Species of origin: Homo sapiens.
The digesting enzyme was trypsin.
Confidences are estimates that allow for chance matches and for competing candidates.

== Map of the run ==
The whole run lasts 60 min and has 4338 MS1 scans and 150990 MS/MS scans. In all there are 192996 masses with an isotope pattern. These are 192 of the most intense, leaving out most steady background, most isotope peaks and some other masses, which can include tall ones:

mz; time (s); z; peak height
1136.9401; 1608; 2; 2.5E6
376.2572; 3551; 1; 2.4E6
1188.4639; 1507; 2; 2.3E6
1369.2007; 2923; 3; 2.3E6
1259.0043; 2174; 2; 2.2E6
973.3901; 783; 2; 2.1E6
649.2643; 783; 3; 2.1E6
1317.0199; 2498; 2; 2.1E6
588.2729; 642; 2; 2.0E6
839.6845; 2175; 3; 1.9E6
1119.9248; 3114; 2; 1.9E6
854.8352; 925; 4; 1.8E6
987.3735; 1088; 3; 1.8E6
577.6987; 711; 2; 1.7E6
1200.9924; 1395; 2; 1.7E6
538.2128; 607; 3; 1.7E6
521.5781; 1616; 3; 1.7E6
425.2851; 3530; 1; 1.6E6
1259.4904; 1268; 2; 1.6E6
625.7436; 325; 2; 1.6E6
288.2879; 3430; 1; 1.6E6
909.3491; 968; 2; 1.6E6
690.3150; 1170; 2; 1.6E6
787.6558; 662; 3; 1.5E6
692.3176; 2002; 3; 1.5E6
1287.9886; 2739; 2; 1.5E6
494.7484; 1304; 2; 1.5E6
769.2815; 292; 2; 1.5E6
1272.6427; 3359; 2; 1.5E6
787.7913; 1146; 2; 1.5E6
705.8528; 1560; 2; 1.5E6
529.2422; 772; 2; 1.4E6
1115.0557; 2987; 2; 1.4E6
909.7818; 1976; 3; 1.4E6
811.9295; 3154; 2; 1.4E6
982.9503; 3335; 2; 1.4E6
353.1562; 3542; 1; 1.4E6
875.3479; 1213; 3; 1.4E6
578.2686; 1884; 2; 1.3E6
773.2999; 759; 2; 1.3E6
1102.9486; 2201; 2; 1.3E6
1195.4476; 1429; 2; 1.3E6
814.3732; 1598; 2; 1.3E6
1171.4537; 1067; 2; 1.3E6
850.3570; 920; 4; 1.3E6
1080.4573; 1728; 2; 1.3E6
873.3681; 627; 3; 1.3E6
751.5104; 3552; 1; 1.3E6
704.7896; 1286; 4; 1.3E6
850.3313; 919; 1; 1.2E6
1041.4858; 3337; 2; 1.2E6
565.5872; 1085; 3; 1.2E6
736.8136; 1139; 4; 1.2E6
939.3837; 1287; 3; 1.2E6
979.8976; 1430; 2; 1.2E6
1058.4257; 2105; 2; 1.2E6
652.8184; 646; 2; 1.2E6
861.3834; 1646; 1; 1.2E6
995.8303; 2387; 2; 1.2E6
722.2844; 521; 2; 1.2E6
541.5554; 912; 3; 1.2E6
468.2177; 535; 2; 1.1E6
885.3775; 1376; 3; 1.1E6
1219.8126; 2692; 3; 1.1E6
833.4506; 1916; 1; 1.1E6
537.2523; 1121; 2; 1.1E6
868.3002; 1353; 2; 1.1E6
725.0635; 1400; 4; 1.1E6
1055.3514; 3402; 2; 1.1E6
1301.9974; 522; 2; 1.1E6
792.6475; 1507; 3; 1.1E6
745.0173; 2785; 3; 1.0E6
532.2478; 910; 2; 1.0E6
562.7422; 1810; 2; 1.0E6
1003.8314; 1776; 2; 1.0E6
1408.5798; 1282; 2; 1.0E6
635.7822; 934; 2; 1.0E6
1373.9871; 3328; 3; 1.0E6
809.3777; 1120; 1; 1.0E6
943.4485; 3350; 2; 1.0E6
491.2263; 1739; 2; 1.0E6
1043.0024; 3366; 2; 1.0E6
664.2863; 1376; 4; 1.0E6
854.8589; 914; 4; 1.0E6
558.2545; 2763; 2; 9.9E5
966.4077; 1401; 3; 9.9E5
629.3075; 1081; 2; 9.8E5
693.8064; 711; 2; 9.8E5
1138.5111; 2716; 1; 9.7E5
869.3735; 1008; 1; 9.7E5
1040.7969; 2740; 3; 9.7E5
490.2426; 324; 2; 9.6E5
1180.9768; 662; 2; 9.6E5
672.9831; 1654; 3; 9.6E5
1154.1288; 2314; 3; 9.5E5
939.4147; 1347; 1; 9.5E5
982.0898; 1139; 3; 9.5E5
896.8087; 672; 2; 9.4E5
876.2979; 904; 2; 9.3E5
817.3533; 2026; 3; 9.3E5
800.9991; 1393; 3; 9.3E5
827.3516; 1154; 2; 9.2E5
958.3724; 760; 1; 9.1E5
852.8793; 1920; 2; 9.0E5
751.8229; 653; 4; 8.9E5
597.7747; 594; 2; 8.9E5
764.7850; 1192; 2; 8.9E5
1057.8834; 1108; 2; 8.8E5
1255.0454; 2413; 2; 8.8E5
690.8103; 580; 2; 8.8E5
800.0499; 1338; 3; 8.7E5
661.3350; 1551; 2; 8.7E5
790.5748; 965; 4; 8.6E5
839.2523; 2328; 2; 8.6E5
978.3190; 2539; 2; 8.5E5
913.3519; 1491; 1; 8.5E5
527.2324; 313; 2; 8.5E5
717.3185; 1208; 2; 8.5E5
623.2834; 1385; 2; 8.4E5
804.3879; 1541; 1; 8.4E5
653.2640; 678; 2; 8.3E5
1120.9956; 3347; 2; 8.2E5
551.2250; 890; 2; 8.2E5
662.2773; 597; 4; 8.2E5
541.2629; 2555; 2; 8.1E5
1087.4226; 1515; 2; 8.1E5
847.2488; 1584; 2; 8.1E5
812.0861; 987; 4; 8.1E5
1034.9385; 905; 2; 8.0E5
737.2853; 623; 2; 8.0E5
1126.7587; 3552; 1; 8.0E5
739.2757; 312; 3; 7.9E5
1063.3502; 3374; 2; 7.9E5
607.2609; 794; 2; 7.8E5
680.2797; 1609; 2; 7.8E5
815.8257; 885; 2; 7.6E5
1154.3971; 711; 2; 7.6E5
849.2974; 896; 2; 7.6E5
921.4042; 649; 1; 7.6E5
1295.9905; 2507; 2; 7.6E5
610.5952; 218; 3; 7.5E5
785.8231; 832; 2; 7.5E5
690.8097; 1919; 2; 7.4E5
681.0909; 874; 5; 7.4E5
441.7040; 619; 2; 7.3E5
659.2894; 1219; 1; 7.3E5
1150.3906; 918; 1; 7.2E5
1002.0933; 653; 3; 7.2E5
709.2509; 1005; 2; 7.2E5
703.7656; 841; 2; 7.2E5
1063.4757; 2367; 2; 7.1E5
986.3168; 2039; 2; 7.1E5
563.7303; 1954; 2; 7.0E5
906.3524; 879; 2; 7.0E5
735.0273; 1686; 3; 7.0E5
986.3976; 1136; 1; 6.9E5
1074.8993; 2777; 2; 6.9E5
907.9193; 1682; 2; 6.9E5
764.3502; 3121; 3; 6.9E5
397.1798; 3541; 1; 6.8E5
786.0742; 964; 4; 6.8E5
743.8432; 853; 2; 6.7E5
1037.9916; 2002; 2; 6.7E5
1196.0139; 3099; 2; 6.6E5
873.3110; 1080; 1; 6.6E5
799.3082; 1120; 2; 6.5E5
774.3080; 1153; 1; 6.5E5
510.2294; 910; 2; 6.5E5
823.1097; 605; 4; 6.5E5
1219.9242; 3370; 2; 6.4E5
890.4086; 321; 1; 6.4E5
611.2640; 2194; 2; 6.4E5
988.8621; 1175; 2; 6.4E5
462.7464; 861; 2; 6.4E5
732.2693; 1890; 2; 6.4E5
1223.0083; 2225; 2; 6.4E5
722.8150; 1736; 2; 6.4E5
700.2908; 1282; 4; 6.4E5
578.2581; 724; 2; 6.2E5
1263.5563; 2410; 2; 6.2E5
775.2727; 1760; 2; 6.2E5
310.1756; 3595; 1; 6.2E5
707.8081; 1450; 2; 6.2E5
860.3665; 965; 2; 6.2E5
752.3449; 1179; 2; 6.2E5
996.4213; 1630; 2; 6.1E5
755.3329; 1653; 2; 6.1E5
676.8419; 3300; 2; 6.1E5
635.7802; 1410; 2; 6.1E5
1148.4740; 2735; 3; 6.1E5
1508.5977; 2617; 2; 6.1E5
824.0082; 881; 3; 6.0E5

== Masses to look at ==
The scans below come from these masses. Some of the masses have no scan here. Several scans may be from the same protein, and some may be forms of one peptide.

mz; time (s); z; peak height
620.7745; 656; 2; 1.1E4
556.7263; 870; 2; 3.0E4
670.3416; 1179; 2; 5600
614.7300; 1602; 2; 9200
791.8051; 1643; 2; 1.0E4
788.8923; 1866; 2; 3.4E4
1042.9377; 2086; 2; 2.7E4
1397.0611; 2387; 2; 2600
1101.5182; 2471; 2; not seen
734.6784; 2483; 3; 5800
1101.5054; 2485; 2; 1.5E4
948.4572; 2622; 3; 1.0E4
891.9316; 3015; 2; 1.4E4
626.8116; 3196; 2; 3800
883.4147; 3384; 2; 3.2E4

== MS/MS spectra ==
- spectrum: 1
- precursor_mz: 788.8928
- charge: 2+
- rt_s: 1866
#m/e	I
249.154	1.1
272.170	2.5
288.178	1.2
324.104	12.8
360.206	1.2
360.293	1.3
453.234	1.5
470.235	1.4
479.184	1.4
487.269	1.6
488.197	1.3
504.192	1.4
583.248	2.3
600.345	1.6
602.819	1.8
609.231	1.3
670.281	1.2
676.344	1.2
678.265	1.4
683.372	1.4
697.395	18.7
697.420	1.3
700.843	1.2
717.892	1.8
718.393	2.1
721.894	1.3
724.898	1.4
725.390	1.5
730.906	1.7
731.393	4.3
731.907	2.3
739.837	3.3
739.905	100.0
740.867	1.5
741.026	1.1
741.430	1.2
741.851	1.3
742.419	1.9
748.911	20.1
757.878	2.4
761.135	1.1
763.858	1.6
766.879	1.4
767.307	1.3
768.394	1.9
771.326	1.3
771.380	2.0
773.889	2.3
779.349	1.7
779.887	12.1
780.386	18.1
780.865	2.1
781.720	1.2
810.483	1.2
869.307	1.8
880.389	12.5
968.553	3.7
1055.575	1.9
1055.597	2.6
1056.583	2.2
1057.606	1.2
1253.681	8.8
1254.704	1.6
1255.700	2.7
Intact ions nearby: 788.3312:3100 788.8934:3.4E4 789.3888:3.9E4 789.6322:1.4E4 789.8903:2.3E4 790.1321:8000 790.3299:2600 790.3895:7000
First choice: RS(+79.97)PTSSAIPLQSPR
Match probability: 0.99
Peaks accounted for: prec-H3PO4 2+ at 739.905; y6 at 697.395; prec-NH3 2+ at 780.386; b2 at 324.104; b8 at 880.389; prec-H2O 2+ at 779.887; y12 at 1253.681; y9 at 968.553; y2 at 272.170; y10 isotope at 1056.583; y10 at 1055.575; y4 at 487.269; y5 at 600.345; b6-H2O at 678.265; b4-H2O at 504.192; y4-NH3 at 470.235; b7 at 767.307; b5 at 609.231; y7 at 810.483

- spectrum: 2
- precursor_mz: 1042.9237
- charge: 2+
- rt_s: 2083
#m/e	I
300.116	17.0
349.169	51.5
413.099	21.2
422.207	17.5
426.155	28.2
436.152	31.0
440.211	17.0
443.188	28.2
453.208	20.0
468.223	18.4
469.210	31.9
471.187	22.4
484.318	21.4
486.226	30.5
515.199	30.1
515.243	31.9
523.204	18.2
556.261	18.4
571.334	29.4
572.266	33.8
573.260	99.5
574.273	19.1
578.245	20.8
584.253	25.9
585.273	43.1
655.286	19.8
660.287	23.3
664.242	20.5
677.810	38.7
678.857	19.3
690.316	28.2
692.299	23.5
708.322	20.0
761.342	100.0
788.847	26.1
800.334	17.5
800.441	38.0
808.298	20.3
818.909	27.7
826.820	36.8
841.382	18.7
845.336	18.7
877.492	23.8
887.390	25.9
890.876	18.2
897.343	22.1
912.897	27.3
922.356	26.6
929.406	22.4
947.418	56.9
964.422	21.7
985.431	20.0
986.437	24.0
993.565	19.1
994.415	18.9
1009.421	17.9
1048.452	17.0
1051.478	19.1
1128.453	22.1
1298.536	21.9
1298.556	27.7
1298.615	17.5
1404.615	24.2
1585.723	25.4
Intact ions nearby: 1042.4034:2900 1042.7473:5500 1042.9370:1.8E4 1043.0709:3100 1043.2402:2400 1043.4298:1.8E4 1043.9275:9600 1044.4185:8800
First choice: S(+79.97)GSTSSLSYSTWTSSHSDK
Match probability: 0.40
Other candidates: SGS(+79.97)TSSLSYSTWTSSHSDK, probability 0.40; SGSTSSLS(+79.97)YSTWTSSHSDK, probability 0.10; SGSTS(+79.97)SLSYSTWTSSHSDK, probability 0.05
These differ only in where the modification sits.
Fragments explained for the leading candidate: y7 at 761.342; y5 at 573.260; y8 at 947.418; y3 at 349.169; y4-NH3 at 469.210; y4 at 486.226; y11 at 1298.556; y16 2+ at 887.390; y14 at 1585.723; y6 at 660.287; y8-H2O at 929.406; b4 at 413.099; y4-H2O at 468.223; y9 at 1048.452

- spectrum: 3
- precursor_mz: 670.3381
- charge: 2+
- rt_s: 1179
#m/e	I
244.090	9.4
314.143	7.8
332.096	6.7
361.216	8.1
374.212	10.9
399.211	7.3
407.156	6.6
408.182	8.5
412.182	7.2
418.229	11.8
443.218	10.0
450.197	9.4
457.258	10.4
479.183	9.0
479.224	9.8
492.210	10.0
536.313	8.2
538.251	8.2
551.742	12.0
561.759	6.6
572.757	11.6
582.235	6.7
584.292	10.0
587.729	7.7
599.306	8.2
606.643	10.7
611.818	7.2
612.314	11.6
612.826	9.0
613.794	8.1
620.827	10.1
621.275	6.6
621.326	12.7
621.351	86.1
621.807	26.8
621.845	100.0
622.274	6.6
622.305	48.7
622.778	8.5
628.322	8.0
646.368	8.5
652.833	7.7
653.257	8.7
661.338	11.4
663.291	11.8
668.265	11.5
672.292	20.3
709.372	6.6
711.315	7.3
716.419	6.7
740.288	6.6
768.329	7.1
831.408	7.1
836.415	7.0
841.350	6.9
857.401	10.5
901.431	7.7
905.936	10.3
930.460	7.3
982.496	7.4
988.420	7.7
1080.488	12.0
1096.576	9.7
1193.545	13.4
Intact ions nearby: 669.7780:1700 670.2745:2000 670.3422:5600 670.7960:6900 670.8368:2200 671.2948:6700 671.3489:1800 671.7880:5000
First choice: RVSS(+79.97)SAGNAAVIK
Match probability: 0.30
Other candidates: RVSSS(+79.97)AGNAAVIK, probability 0.30; RVS(+79.97)SSAGNAAVIK, probability 0.25
These differ only in where the modification sits.
Fragments explained for the leading candidate: prec-H3PO4 2+ at 621.351; b12 at 1193.545; b11 at 1080.488; b6 at 668.265; prec-H2O 2+ at 661.338; b11-H3PO4 at 982.496

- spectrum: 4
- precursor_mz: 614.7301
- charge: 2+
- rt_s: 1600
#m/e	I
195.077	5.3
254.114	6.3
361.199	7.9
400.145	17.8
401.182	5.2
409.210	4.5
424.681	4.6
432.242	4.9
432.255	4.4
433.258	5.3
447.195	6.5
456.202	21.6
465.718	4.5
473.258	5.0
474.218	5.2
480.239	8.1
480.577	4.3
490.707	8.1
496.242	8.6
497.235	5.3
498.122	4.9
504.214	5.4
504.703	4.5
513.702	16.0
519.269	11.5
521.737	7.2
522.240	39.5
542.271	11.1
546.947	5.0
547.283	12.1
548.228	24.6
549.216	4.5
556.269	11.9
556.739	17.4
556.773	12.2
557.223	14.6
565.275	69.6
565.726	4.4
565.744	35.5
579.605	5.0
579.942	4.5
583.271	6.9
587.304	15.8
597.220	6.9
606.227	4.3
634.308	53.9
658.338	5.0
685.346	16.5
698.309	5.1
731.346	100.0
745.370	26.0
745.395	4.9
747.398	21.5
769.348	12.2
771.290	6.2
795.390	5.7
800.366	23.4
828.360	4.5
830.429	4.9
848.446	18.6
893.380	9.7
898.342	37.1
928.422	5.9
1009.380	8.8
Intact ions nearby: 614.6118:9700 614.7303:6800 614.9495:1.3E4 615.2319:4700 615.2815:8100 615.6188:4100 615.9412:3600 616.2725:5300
First choice: DSQS(+79.97)PDSAWR
Match probability: 0.99
Peaks accounted for: y6 at 731.346; y7 at 898.342; prec-H3PO4 2+ at 565.744; y7-H3PO4 at 800.366; b4-H3PO4 at 400.145; y8 2+ at 513.702; y9 2+ at 557.223; y4 at 519.269; y8-NH3 at 1009.380; y2 at 361.199; y8-H3PO4 at 928.422; y3 at 432.242; b4 at 498.122; y8-H2O 2+ at 504.703; prec-NH3 2+ at 606.227

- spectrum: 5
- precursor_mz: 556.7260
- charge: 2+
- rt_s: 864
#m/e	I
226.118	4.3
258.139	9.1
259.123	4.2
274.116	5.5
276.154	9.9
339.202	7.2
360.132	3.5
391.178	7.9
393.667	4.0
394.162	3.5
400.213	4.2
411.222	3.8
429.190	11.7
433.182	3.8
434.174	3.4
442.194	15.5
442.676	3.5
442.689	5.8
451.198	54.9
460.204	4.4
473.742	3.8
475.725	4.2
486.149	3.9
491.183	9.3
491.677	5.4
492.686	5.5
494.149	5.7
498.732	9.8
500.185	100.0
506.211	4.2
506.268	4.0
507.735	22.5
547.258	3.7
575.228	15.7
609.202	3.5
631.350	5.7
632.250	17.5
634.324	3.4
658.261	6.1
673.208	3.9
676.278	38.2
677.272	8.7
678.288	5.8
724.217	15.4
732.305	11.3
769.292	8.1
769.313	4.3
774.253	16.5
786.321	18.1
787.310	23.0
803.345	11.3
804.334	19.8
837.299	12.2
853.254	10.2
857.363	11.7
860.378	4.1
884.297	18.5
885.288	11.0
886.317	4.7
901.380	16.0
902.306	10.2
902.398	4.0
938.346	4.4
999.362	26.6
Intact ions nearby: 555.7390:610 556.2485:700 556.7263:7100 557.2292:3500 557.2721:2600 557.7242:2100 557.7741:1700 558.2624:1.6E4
First choice: LPQTS(+79.97)DDEK
Match probability: 0.98
Peaks accounted for: y8 2+ at 500.185; y8-H3PO4 2+ at 451.198; y6-H3PO4 at 676.278; y8 at 999.362; prec-H3PO4 2+ at 507.735; y7-H3PO4 at 804.334; y7-H2O at 884.297; y6 at 774.253; y8-H3PO4 at 901.380; y5-H3PO4 at 575.228; internal PQTS(+79.97)DD at 724.217; b7 at 837.299; y7-NH3 at 885.288; y7 at 902.306; y2 at 276.154; y8-H2O 2+ at 491.183; y3 at 391.178; b3 at 339.202; y8-NH3 2+ at 491.677; internal PQ at 226.118; y4 at 506.211; y5 at 673.208

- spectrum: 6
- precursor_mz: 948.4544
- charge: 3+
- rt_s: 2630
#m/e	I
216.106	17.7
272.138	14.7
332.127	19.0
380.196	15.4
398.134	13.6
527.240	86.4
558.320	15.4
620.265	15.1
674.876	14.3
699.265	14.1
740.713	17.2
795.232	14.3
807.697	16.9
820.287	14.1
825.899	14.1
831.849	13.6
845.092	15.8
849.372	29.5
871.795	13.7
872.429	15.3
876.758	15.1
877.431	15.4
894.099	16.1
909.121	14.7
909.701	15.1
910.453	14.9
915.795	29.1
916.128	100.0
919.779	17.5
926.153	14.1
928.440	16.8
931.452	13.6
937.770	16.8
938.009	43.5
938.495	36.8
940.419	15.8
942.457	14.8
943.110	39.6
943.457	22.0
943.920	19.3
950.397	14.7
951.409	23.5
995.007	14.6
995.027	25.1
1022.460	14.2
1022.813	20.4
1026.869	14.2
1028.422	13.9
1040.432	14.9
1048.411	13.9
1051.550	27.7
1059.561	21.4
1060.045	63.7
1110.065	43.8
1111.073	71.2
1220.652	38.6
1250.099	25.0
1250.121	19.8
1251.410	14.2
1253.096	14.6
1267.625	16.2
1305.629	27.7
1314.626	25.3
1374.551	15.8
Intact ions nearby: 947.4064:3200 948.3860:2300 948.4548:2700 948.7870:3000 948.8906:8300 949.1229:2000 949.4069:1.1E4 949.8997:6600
First choice: S(+79.97)QESLTENPSETLKPATSISSISQTK
Match probability: 0.55
Peaks accounted for: b5-H3PO4 at 527.240; y21 2+ at 1110.065; y18 2+ at 938.009; prec-H3PO4 3+ at 915.795; y10 at 1051.550; y19 2+ at 995.027; y20 2+ at 1059.561; y5-H2O at 558.320; prec-H2O 3+ at 942.457; b9-H2O at 1048.411

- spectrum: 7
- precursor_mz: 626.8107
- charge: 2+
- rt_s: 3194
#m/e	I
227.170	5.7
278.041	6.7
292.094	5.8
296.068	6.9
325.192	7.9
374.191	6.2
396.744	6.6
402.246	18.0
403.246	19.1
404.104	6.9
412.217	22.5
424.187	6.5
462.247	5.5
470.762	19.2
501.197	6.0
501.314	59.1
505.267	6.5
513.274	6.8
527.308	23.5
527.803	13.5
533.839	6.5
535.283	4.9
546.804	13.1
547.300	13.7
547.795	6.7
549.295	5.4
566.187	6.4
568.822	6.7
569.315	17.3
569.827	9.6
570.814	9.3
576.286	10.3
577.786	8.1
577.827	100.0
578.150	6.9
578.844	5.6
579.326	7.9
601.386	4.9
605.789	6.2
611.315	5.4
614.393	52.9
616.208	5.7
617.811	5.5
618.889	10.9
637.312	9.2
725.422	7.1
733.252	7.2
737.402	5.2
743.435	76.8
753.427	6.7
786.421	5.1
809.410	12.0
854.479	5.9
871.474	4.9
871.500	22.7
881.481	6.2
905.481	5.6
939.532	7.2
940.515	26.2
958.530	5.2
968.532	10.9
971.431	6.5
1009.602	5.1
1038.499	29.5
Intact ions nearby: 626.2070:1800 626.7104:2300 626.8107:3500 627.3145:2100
First choice: TLS(+79.97)QELVNLR
Match probability: 0.99
Peaks accounted for: prec-H3PO4 2+ at 577.827; y6 at 743.435; y4 at 501.314; y5 at 614.393; y8 at 1038.499; y8-H3PO4 at 940.515; y9-H3PO4 2+ at 527.308; y7 at 871.500; b4-H3PO4 at 412.217; y8-H3PO4 2+ at 470.762; y3 at 402.246; y6-H2O at 725.422; y7-NH3 at 854.479; prec-H2O 2+ at 617.811

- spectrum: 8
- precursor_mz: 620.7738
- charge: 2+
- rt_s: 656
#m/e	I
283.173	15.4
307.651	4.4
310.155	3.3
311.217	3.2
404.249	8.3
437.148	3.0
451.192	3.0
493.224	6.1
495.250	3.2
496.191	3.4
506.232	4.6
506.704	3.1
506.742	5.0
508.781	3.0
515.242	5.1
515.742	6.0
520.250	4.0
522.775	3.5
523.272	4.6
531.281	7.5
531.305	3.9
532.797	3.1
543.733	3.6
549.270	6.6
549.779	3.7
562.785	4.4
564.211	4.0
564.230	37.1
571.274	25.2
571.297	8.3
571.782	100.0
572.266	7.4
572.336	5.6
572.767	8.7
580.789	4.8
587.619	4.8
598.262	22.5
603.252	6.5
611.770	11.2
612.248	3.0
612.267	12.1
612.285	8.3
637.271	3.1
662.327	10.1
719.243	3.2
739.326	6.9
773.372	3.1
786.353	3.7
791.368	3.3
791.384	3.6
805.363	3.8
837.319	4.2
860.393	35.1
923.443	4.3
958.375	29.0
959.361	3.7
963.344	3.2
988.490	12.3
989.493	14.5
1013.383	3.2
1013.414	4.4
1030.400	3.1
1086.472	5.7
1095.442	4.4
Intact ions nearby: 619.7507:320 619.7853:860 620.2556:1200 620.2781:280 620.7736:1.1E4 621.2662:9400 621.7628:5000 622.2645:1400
Compared with scan 5, the neutral mass is about 128.10 Da heavier. Shared peaks include scan 5's b7. Moved by the same mass, divided by the ion's charge: that scan's y2 to 404.249 (y3 here), y7 to 1030.400 (y8 here), y8 2+ to 564.230 (y9 2+ here).
First choice: LPQTS(+79.97)DDEKK
Match probability: 0.70
Other candidates: LPQT(+79.97)SDDEKK, probability 0.20
These differ only in where the modification sits.
Fragments explained for the leading candidate: prec-H3PO4 2+ at 571.782; y9 2+ at 564.230; prec-NH3 2+ at 612.267; prec-H2O 2+ at 611.770; y3 at 404.249; b7-H3PO4 at 739.326; y9-H3PO4 2+ isotope at 515.742; y9-H3PO4 2+ at 515.242; b7 at 837.319; y8-NH3 at 1013.383; y8 at 1030.400; y8-H2O 2+ at 506.704

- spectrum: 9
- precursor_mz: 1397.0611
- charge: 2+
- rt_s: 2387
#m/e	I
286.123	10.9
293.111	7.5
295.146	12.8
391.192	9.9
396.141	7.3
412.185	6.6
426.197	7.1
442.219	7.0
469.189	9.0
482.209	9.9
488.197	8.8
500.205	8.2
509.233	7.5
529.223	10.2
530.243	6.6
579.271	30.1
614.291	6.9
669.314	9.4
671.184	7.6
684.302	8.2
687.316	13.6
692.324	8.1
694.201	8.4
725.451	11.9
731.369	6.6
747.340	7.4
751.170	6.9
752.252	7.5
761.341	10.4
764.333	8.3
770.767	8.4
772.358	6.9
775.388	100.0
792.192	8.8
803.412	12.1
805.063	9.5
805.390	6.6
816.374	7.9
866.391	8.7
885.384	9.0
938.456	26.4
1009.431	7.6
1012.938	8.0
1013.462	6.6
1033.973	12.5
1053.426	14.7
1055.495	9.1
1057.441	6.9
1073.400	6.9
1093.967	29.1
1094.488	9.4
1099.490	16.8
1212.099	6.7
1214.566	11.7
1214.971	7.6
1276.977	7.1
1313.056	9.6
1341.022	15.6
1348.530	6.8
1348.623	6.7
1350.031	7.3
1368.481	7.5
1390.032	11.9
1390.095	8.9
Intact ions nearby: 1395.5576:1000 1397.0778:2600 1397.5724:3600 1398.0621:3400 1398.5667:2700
First choice: EIEDLSQSQS(+79.97)PESETDYPVSTDTR
Match probability: 0.35
Other candidates: EIEDLSQSQSPES(+79.97)ETDYPVSTDTR, probability 0.30; EIEDLSQSQSPESET(+79.97)DYPVSTDTR, probability 0.20
These differ only in where the modification sits.
Fragments explained for the leading candidate: y7 at 775.388; y5 at 579.271; y8 at 938.456; b10-H3PO4 at 1099.490; b6 at 687.316; y3 at 391.192; b4-H2O at 469.189; b8-NH3 at 885.384

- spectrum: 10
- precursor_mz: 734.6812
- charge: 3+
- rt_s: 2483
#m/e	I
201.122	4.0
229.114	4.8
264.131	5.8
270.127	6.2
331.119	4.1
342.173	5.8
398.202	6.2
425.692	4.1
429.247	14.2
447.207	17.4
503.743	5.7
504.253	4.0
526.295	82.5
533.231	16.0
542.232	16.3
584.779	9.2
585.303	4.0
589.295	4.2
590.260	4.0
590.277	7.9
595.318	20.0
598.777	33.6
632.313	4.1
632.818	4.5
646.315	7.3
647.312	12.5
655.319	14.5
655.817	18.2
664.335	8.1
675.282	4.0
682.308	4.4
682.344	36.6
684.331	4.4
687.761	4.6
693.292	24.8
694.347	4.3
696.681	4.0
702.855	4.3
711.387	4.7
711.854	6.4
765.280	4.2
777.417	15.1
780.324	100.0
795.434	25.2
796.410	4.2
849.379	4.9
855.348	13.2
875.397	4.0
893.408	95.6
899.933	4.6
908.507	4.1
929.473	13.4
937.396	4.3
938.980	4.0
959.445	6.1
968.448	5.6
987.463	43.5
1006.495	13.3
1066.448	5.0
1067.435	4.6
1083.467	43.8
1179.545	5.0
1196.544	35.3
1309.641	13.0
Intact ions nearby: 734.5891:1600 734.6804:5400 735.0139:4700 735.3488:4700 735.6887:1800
First choice: DLGTQNHTSELILSS(+79.97)PPGQK
Match probability: 0.90
Peaks accounted for: y7 at 780.324; y8 at 893.408; y5 at 526.295; b10 at 1083.467; y18 2+ at 987.463; y7-H3PO4 at 682.344; b11 at 1196.544; b11 2+ at 598.777; y8-H3PO4 at 795.434; y6 at 693.292; y6-H3PO4 at 595.318; b12 2+ isotope at 655.817; y8 2+ at 447.207; b10 2+ at 542.232; b10-H2O 2+ at 533.231; b12 2+ at 655.319; y4 at 429.247; y9 at 1006.495; b12 at 1309.641; b12-H2O 2+ at 646.315; b13 2+ at 711.854; y9 2+ at 503.743; b10-NH3 at 1066.448; b8-H2O at 849.379; b2 at 229.114; b13-H2O 2+ at 702.855; b9-NH3 at 937.396; y9-H3PO4 at 908.507; y6-H2O at 675.282; y8-H2O at 875.397; a2 at 201.122; b11-NH3 2+ at 590.260

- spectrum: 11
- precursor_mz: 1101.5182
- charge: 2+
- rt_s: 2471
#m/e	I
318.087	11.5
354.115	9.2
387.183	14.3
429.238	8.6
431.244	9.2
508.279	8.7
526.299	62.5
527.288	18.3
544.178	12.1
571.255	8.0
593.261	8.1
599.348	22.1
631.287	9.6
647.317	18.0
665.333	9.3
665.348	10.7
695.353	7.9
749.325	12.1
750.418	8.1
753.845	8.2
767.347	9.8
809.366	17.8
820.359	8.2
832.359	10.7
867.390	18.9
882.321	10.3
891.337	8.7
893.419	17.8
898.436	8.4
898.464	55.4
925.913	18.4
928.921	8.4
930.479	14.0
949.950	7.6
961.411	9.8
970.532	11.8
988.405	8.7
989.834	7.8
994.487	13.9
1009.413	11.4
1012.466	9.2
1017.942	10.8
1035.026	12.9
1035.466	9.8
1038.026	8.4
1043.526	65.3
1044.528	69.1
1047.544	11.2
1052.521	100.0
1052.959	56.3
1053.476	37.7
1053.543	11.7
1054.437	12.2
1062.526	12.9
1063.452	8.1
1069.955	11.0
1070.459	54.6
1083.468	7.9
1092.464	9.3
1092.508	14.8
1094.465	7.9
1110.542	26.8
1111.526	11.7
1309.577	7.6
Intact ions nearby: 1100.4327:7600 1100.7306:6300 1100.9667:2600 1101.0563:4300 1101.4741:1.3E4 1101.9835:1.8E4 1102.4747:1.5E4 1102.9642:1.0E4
Same neutral mass as scan 10, at another charge and at about the same time. The peaks in common include that scan's b10, y4, y5 and y8.
First choice: DLGTQNHTSELILSS(+79.97)PPGQK
Match probability: 0.75
Other candidates: DLGTQNHTSELILS(+79.97)SPPGQK, probability 0.15
These differ only in where the modification sits.
Fragments explained for the leading candidate: prec-H3PO4 2+ at 1052.521; y5 at 526.299; b8 at 867.390; y8 at 893.419; prec-H2O 2+ at 1092.508; b4 at 387.183; y19-H2O 2+ at 1035.026; b7-NH3 at 749.325; y4 at 429.238; b10 at 1083.468; y17-H2O 2+ at 949.950

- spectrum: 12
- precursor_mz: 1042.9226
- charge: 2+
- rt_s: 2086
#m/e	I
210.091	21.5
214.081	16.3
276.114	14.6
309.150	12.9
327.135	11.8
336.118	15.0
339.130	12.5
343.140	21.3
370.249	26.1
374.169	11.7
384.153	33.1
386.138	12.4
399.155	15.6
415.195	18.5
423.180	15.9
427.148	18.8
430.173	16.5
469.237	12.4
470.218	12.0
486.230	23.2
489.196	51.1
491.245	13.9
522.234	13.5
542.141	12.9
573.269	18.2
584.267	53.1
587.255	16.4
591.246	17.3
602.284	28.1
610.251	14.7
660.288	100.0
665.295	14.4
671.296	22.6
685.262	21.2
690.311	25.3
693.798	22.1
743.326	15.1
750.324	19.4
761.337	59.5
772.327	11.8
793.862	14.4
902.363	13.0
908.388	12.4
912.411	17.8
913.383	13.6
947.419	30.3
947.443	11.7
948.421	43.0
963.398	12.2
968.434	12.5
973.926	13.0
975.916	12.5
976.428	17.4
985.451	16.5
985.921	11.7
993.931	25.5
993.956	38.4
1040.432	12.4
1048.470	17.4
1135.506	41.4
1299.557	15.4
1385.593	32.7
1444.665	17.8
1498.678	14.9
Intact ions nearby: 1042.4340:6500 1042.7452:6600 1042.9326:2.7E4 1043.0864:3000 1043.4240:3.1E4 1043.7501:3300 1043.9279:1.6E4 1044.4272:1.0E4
First choice: S(+79.97)GSTSSLSYSTWTSSHSDK
Match probability: 0.40
Other candidates: SGSTSS(+79.97)LSYSTWTSSHSDK, probability 0.30; SGS(+79.97)TSSLSYSTWTSSHSDK, probability 0.15; SGSTS(+79.97)SLSYSTWTSSHSDK, probability 0.10
These differ only in where the modification sits.
Fragments explained for the leading candidate: y6 at 660.288; y7 at 761.337; b6-H3PO4 at 489.196; y10 at 1135.506; y12 at 1385.593; y8 at 947.419; b7-H3PO4 at 602.284; prec-H3PO4 2+ at 993.931; y4 at 486.230; y9 at 1048.470; b3-H3PO4 at 214.081; y7-H2O at 743.326; y13 at 1498.678

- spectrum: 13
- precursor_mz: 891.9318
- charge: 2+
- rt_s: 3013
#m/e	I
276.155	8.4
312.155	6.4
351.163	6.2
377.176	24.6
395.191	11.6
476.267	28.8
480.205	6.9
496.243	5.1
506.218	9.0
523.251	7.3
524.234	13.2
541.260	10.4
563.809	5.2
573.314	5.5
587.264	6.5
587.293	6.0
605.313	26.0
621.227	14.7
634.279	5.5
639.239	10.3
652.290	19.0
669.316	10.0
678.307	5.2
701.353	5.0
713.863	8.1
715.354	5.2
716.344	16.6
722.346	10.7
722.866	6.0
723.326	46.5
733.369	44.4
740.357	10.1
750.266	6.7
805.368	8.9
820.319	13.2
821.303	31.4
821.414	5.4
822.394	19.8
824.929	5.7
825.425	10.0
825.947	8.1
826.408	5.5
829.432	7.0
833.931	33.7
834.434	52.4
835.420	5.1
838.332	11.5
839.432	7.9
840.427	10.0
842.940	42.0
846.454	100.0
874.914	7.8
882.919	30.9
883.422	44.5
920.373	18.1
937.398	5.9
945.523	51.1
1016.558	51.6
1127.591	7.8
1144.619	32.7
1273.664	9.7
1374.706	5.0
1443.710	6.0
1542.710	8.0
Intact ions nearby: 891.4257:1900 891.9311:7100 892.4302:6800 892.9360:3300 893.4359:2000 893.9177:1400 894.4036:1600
First choice: QLS(+79.97)TEQAVLQESLEK
Match probability: 0.90
Other candidates: QLST(+79.97)EQAVLQESLEK, probability 0.05
These differ only in where the modification sits.
Fragments explained for the leading candidate: y7 at 846.454; y9 at 1016.558; y8 at 945.523; prec-NH3 2+ at 883.422; y6 at 733.369; prec-H3PO4 2+ at 842.940; y10 at 1144.619; b7-NH3 at 821.303; prec-H2O 2+ at 882.919; y4 at 476.267; y5 at 605.313; b8-NH3 at 920.373; y6-NH3 at 716.344; b5-H2O at 621.227; b7-H2O at 820.319; b7 at 838.332; b5-H3PO4 at 541.260; b5 at 639.239; b7-H3PO4 at 740.357; b6-H3PO4 at 669.316; y11 at 1273.664; y2 at 276.155; b8-H3PO4 at 839.432; y10-NH3 at 1127.591; y7-NH3 at 829.432; b6-NH3 at 750.266; b8 at 937.398; y10-H2O 2+ at 563.809; y6-H2O at 715.354; y12 at 1374.706

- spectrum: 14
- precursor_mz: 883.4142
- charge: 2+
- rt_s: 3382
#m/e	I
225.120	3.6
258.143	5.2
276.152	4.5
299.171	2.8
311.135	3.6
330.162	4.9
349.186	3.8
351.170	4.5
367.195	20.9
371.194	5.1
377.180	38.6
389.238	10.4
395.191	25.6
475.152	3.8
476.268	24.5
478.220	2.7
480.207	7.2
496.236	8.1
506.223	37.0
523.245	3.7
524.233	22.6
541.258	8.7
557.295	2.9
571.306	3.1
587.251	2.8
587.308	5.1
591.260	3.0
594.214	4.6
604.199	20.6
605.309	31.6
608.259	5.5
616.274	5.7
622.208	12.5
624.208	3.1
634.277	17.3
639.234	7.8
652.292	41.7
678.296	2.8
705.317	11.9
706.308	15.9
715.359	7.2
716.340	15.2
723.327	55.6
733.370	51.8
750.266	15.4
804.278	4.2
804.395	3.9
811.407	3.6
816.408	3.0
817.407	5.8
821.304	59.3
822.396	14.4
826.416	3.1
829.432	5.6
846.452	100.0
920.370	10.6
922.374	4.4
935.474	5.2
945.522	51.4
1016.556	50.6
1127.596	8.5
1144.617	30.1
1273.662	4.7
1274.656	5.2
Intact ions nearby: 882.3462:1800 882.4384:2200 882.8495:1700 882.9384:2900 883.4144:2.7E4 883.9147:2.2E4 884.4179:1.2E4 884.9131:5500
Relative to scan 13, the neutral mass is about 17.04 Da lighter. Recurring here: that scan's y4, y5, y6, y7, y8, y9, y10 and y11. Shifted by that mass: that scan's b5 to 622.208, b7 to 821.304, b8 to 920.370.
First choice: (-17.03)-QLS(+79.97)TEQAVLQESLEK
Match probability: 0.60
Other candidates: (-17.03)-QLST(+79.97)EQAVLQESLEK, probability 0.35
These differ only in where the modification sits.
Fragments explained for the leading candidate: y7 at 846.452; b7 at 821.304; b7-H3PO4 at 723.327; y6 at 733.370; y8 at 945.522; y9 at 1016.556; b6-H3PO4 at 652.292; y5 at 605.309; y10 at 1144.617; b4-H3PO4 at 395.191; y4 at 476.268; b5-H3PO4 at 524.233; b5-H2O at 604.199; b6 at 750.266; y6-NH3 at 716.340; b8-H3PO4 at 822.396; b5 at 622.208; b8 at 920.370; y3 at 389.238; y10-NH3 at 1127.596; y6-H2O at 715.359; y7-NH3 at 829.432; y11 isotope at 1274.656; b9-H3PO4 at 935.474; y2-H2O at 258.143; y5-H2O at 587.308; internal ESL at 330.162; y11 at 1273.662; a5 at 594.214; y2 at 276.152; b7-NH3 at 804.278; b4-H2O at 475.152; b2 at 225.120; internal QAV at 299.171

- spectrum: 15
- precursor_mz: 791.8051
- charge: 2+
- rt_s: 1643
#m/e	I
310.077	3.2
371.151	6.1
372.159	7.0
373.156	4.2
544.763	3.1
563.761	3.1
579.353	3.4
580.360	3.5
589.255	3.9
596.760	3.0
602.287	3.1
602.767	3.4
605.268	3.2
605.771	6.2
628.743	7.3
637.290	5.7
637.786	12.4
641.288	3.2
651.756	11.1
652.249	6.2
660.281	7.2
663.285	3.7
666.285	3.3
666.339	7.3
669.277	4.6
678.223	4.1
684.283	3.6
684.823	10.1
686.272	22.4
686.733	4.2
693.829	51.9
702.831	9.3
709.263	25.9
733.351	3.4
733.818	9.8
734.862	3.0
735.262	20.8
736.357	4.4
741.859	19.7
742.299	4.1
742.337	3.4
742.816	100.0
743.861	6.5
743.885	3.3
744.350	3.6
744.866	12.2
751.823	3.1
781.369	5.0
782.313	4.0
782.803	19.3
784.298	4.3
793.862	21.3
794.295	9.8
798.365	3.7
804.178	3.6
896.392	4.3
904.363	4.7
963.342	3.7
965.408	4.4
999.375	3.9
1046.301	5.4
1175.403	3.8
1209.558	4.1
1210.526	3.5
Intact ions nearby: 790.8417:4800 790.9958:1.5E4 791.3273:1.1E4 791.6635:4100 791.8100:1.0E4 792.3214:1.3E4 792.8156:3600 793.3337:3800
First choice: LPQT(+79.97)S(+79.97)DDEKKDF
Match probability: 0.99
Peaks accounted for: prec-H3PO4 2+ at 742.816; b11 2+ at 709.263; y11-H3PO4 2+ at 686.272; y11 2+ at 735.262; prec-H2O 2+ at 782.803; b10 2+ at 651.756; y5 at 666.339; b11-H3PO4 2+ at 660.281; b8 at 1046.301; y6 at 781.369; y8-H3PO4 at 965.408; y7 at 896.392; y10 2+ at 686.733; y10-NH3 2+ at 678.223; internal PQT(+79.97)S(+79.97)DD at 804.178; b10-H3PO4 2+ at 602.767; internal QT(+79.97) at 310.077

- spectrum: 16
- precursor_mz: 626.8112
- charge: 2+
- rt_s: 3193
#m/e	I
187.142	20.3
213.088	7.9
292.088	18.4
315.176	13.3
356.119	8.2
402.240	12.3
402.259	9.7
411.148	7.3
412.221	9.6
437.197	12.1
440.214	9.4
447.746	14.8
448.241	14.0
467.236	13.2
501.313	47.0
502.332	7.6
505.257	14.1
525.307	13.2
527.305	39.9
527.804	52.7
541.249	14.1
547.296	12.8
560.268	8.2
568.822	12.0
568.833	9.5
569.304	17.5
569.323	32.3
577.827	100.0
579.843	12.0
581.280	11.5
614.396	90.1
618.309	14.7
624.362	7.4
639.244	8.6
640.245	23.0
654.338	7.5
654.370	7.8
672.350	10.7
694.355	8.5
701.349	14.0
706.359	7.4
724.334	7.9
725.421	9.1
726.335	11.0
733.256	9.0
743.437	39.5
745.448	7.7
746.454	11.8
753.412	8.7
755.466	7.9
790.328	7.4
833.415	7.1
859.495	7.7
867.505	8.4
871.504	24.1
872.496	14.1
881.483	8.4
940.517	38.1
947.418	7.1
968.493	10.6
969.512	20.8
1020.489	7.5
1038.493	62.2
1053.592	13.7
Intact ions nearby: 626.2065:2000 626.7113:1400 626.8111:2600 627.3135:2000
Same precursor as scan 7 and at about the same time. Recurring here: scan 7's y3, y4, y5, y6, y7 and y8.
First choice: TLS(+79.97)QELVNLR
Match probability: 0.99
Peaks accounted for: prec-H3PO4 2+ at 577.827; y5 at 614.396; y8 at 1038.493; y9-H3PO4 2+ isotope at 527.804; y4 at 501.313; y9-H3PO4 2+ at 527.305; y6 at 743.437; y8-H3PO4 at 940.517; y7 at 871.504; a2 at 187.142; prec-NH3 2+ at 618.309; y9-H3PO4 at 1053.592; y3 at 402.240; b4-H3PO4 at 412.221; y6-H2O at 725.421; b7-H3PO4 at 753.412; b5 at 639.244; b6-H3PO4 at 654.338; y8-H2O at 1020.489; b8-H2O at 947.418

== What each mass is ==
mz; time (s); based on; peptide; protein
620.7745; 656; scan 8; LPQTS(+79.97)DDEKK (site uncertain); SLIRP
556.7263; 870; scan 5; LPQTS(+79.97)DDEK; SLIRP
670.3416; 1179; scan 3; RVSS(+79.97)SAGNAAVIK (site uncertain); a variant or close relative of MTUS1
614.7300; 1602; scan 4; DSQS(+79.97)PDSAWR; SORBS2 (or a close relative)
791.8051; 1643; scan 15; LPQT(+79.97)S(+79.97)DDEKKDF; SLIRP
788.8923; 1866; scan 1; RS(+79.97)PTSSAIPLQSPR; MTUS1
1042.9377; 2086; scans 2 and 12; S(+79.97)GSTSSLSYSTWTSSHSDK (site uncertain); MTUS1
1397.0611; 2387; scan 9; EIEDLSQSQS(+79.97)PESETDYPVSTDTR (site uncertain); NBEA
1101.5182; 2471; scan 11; DLGTQNHTSELILSS(+79.97)PPGQK (site uncertain); MTUS1
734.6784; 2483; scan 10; DLGTQNHTSELILSS(+79.97)PPGQK; MTUS1
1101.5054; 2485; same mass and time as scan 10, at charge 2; DLGTQNHTSELILSS(+79.97)PPGQK; MTUS1
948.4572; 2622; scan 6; S(+79.97)QESLTENPSETLKPATSISSISQTK (uncertain); NBEA, if the peptide is right
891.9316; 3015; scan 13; QLS(+79.97)TEQAVLQESLEK (site uncertain); MTUS1
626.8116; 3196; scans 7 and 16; TLS(+79.97)QELVNLR; MTUS1
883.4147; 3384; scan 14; (-17.03)-QLS(+79.97)TEQAVLQESLEK (site uncertain); MTUS1

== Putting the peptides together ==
- Scans 1, 2, 3, 7, 10, 11, 12, 13, 14 and 16: 6 peptides of Microtubule-associated tumor suppressor 1 (MTUS1, Q9ULD2) or of its close relatives.
- Scans 5, 8 and 15: 3 peptides of SRA stem-loop-interacting RNA-binding protein, mitochondrial (SLIRP, Q9GZT3). These scans cover residues 98-109 of its 109 residues.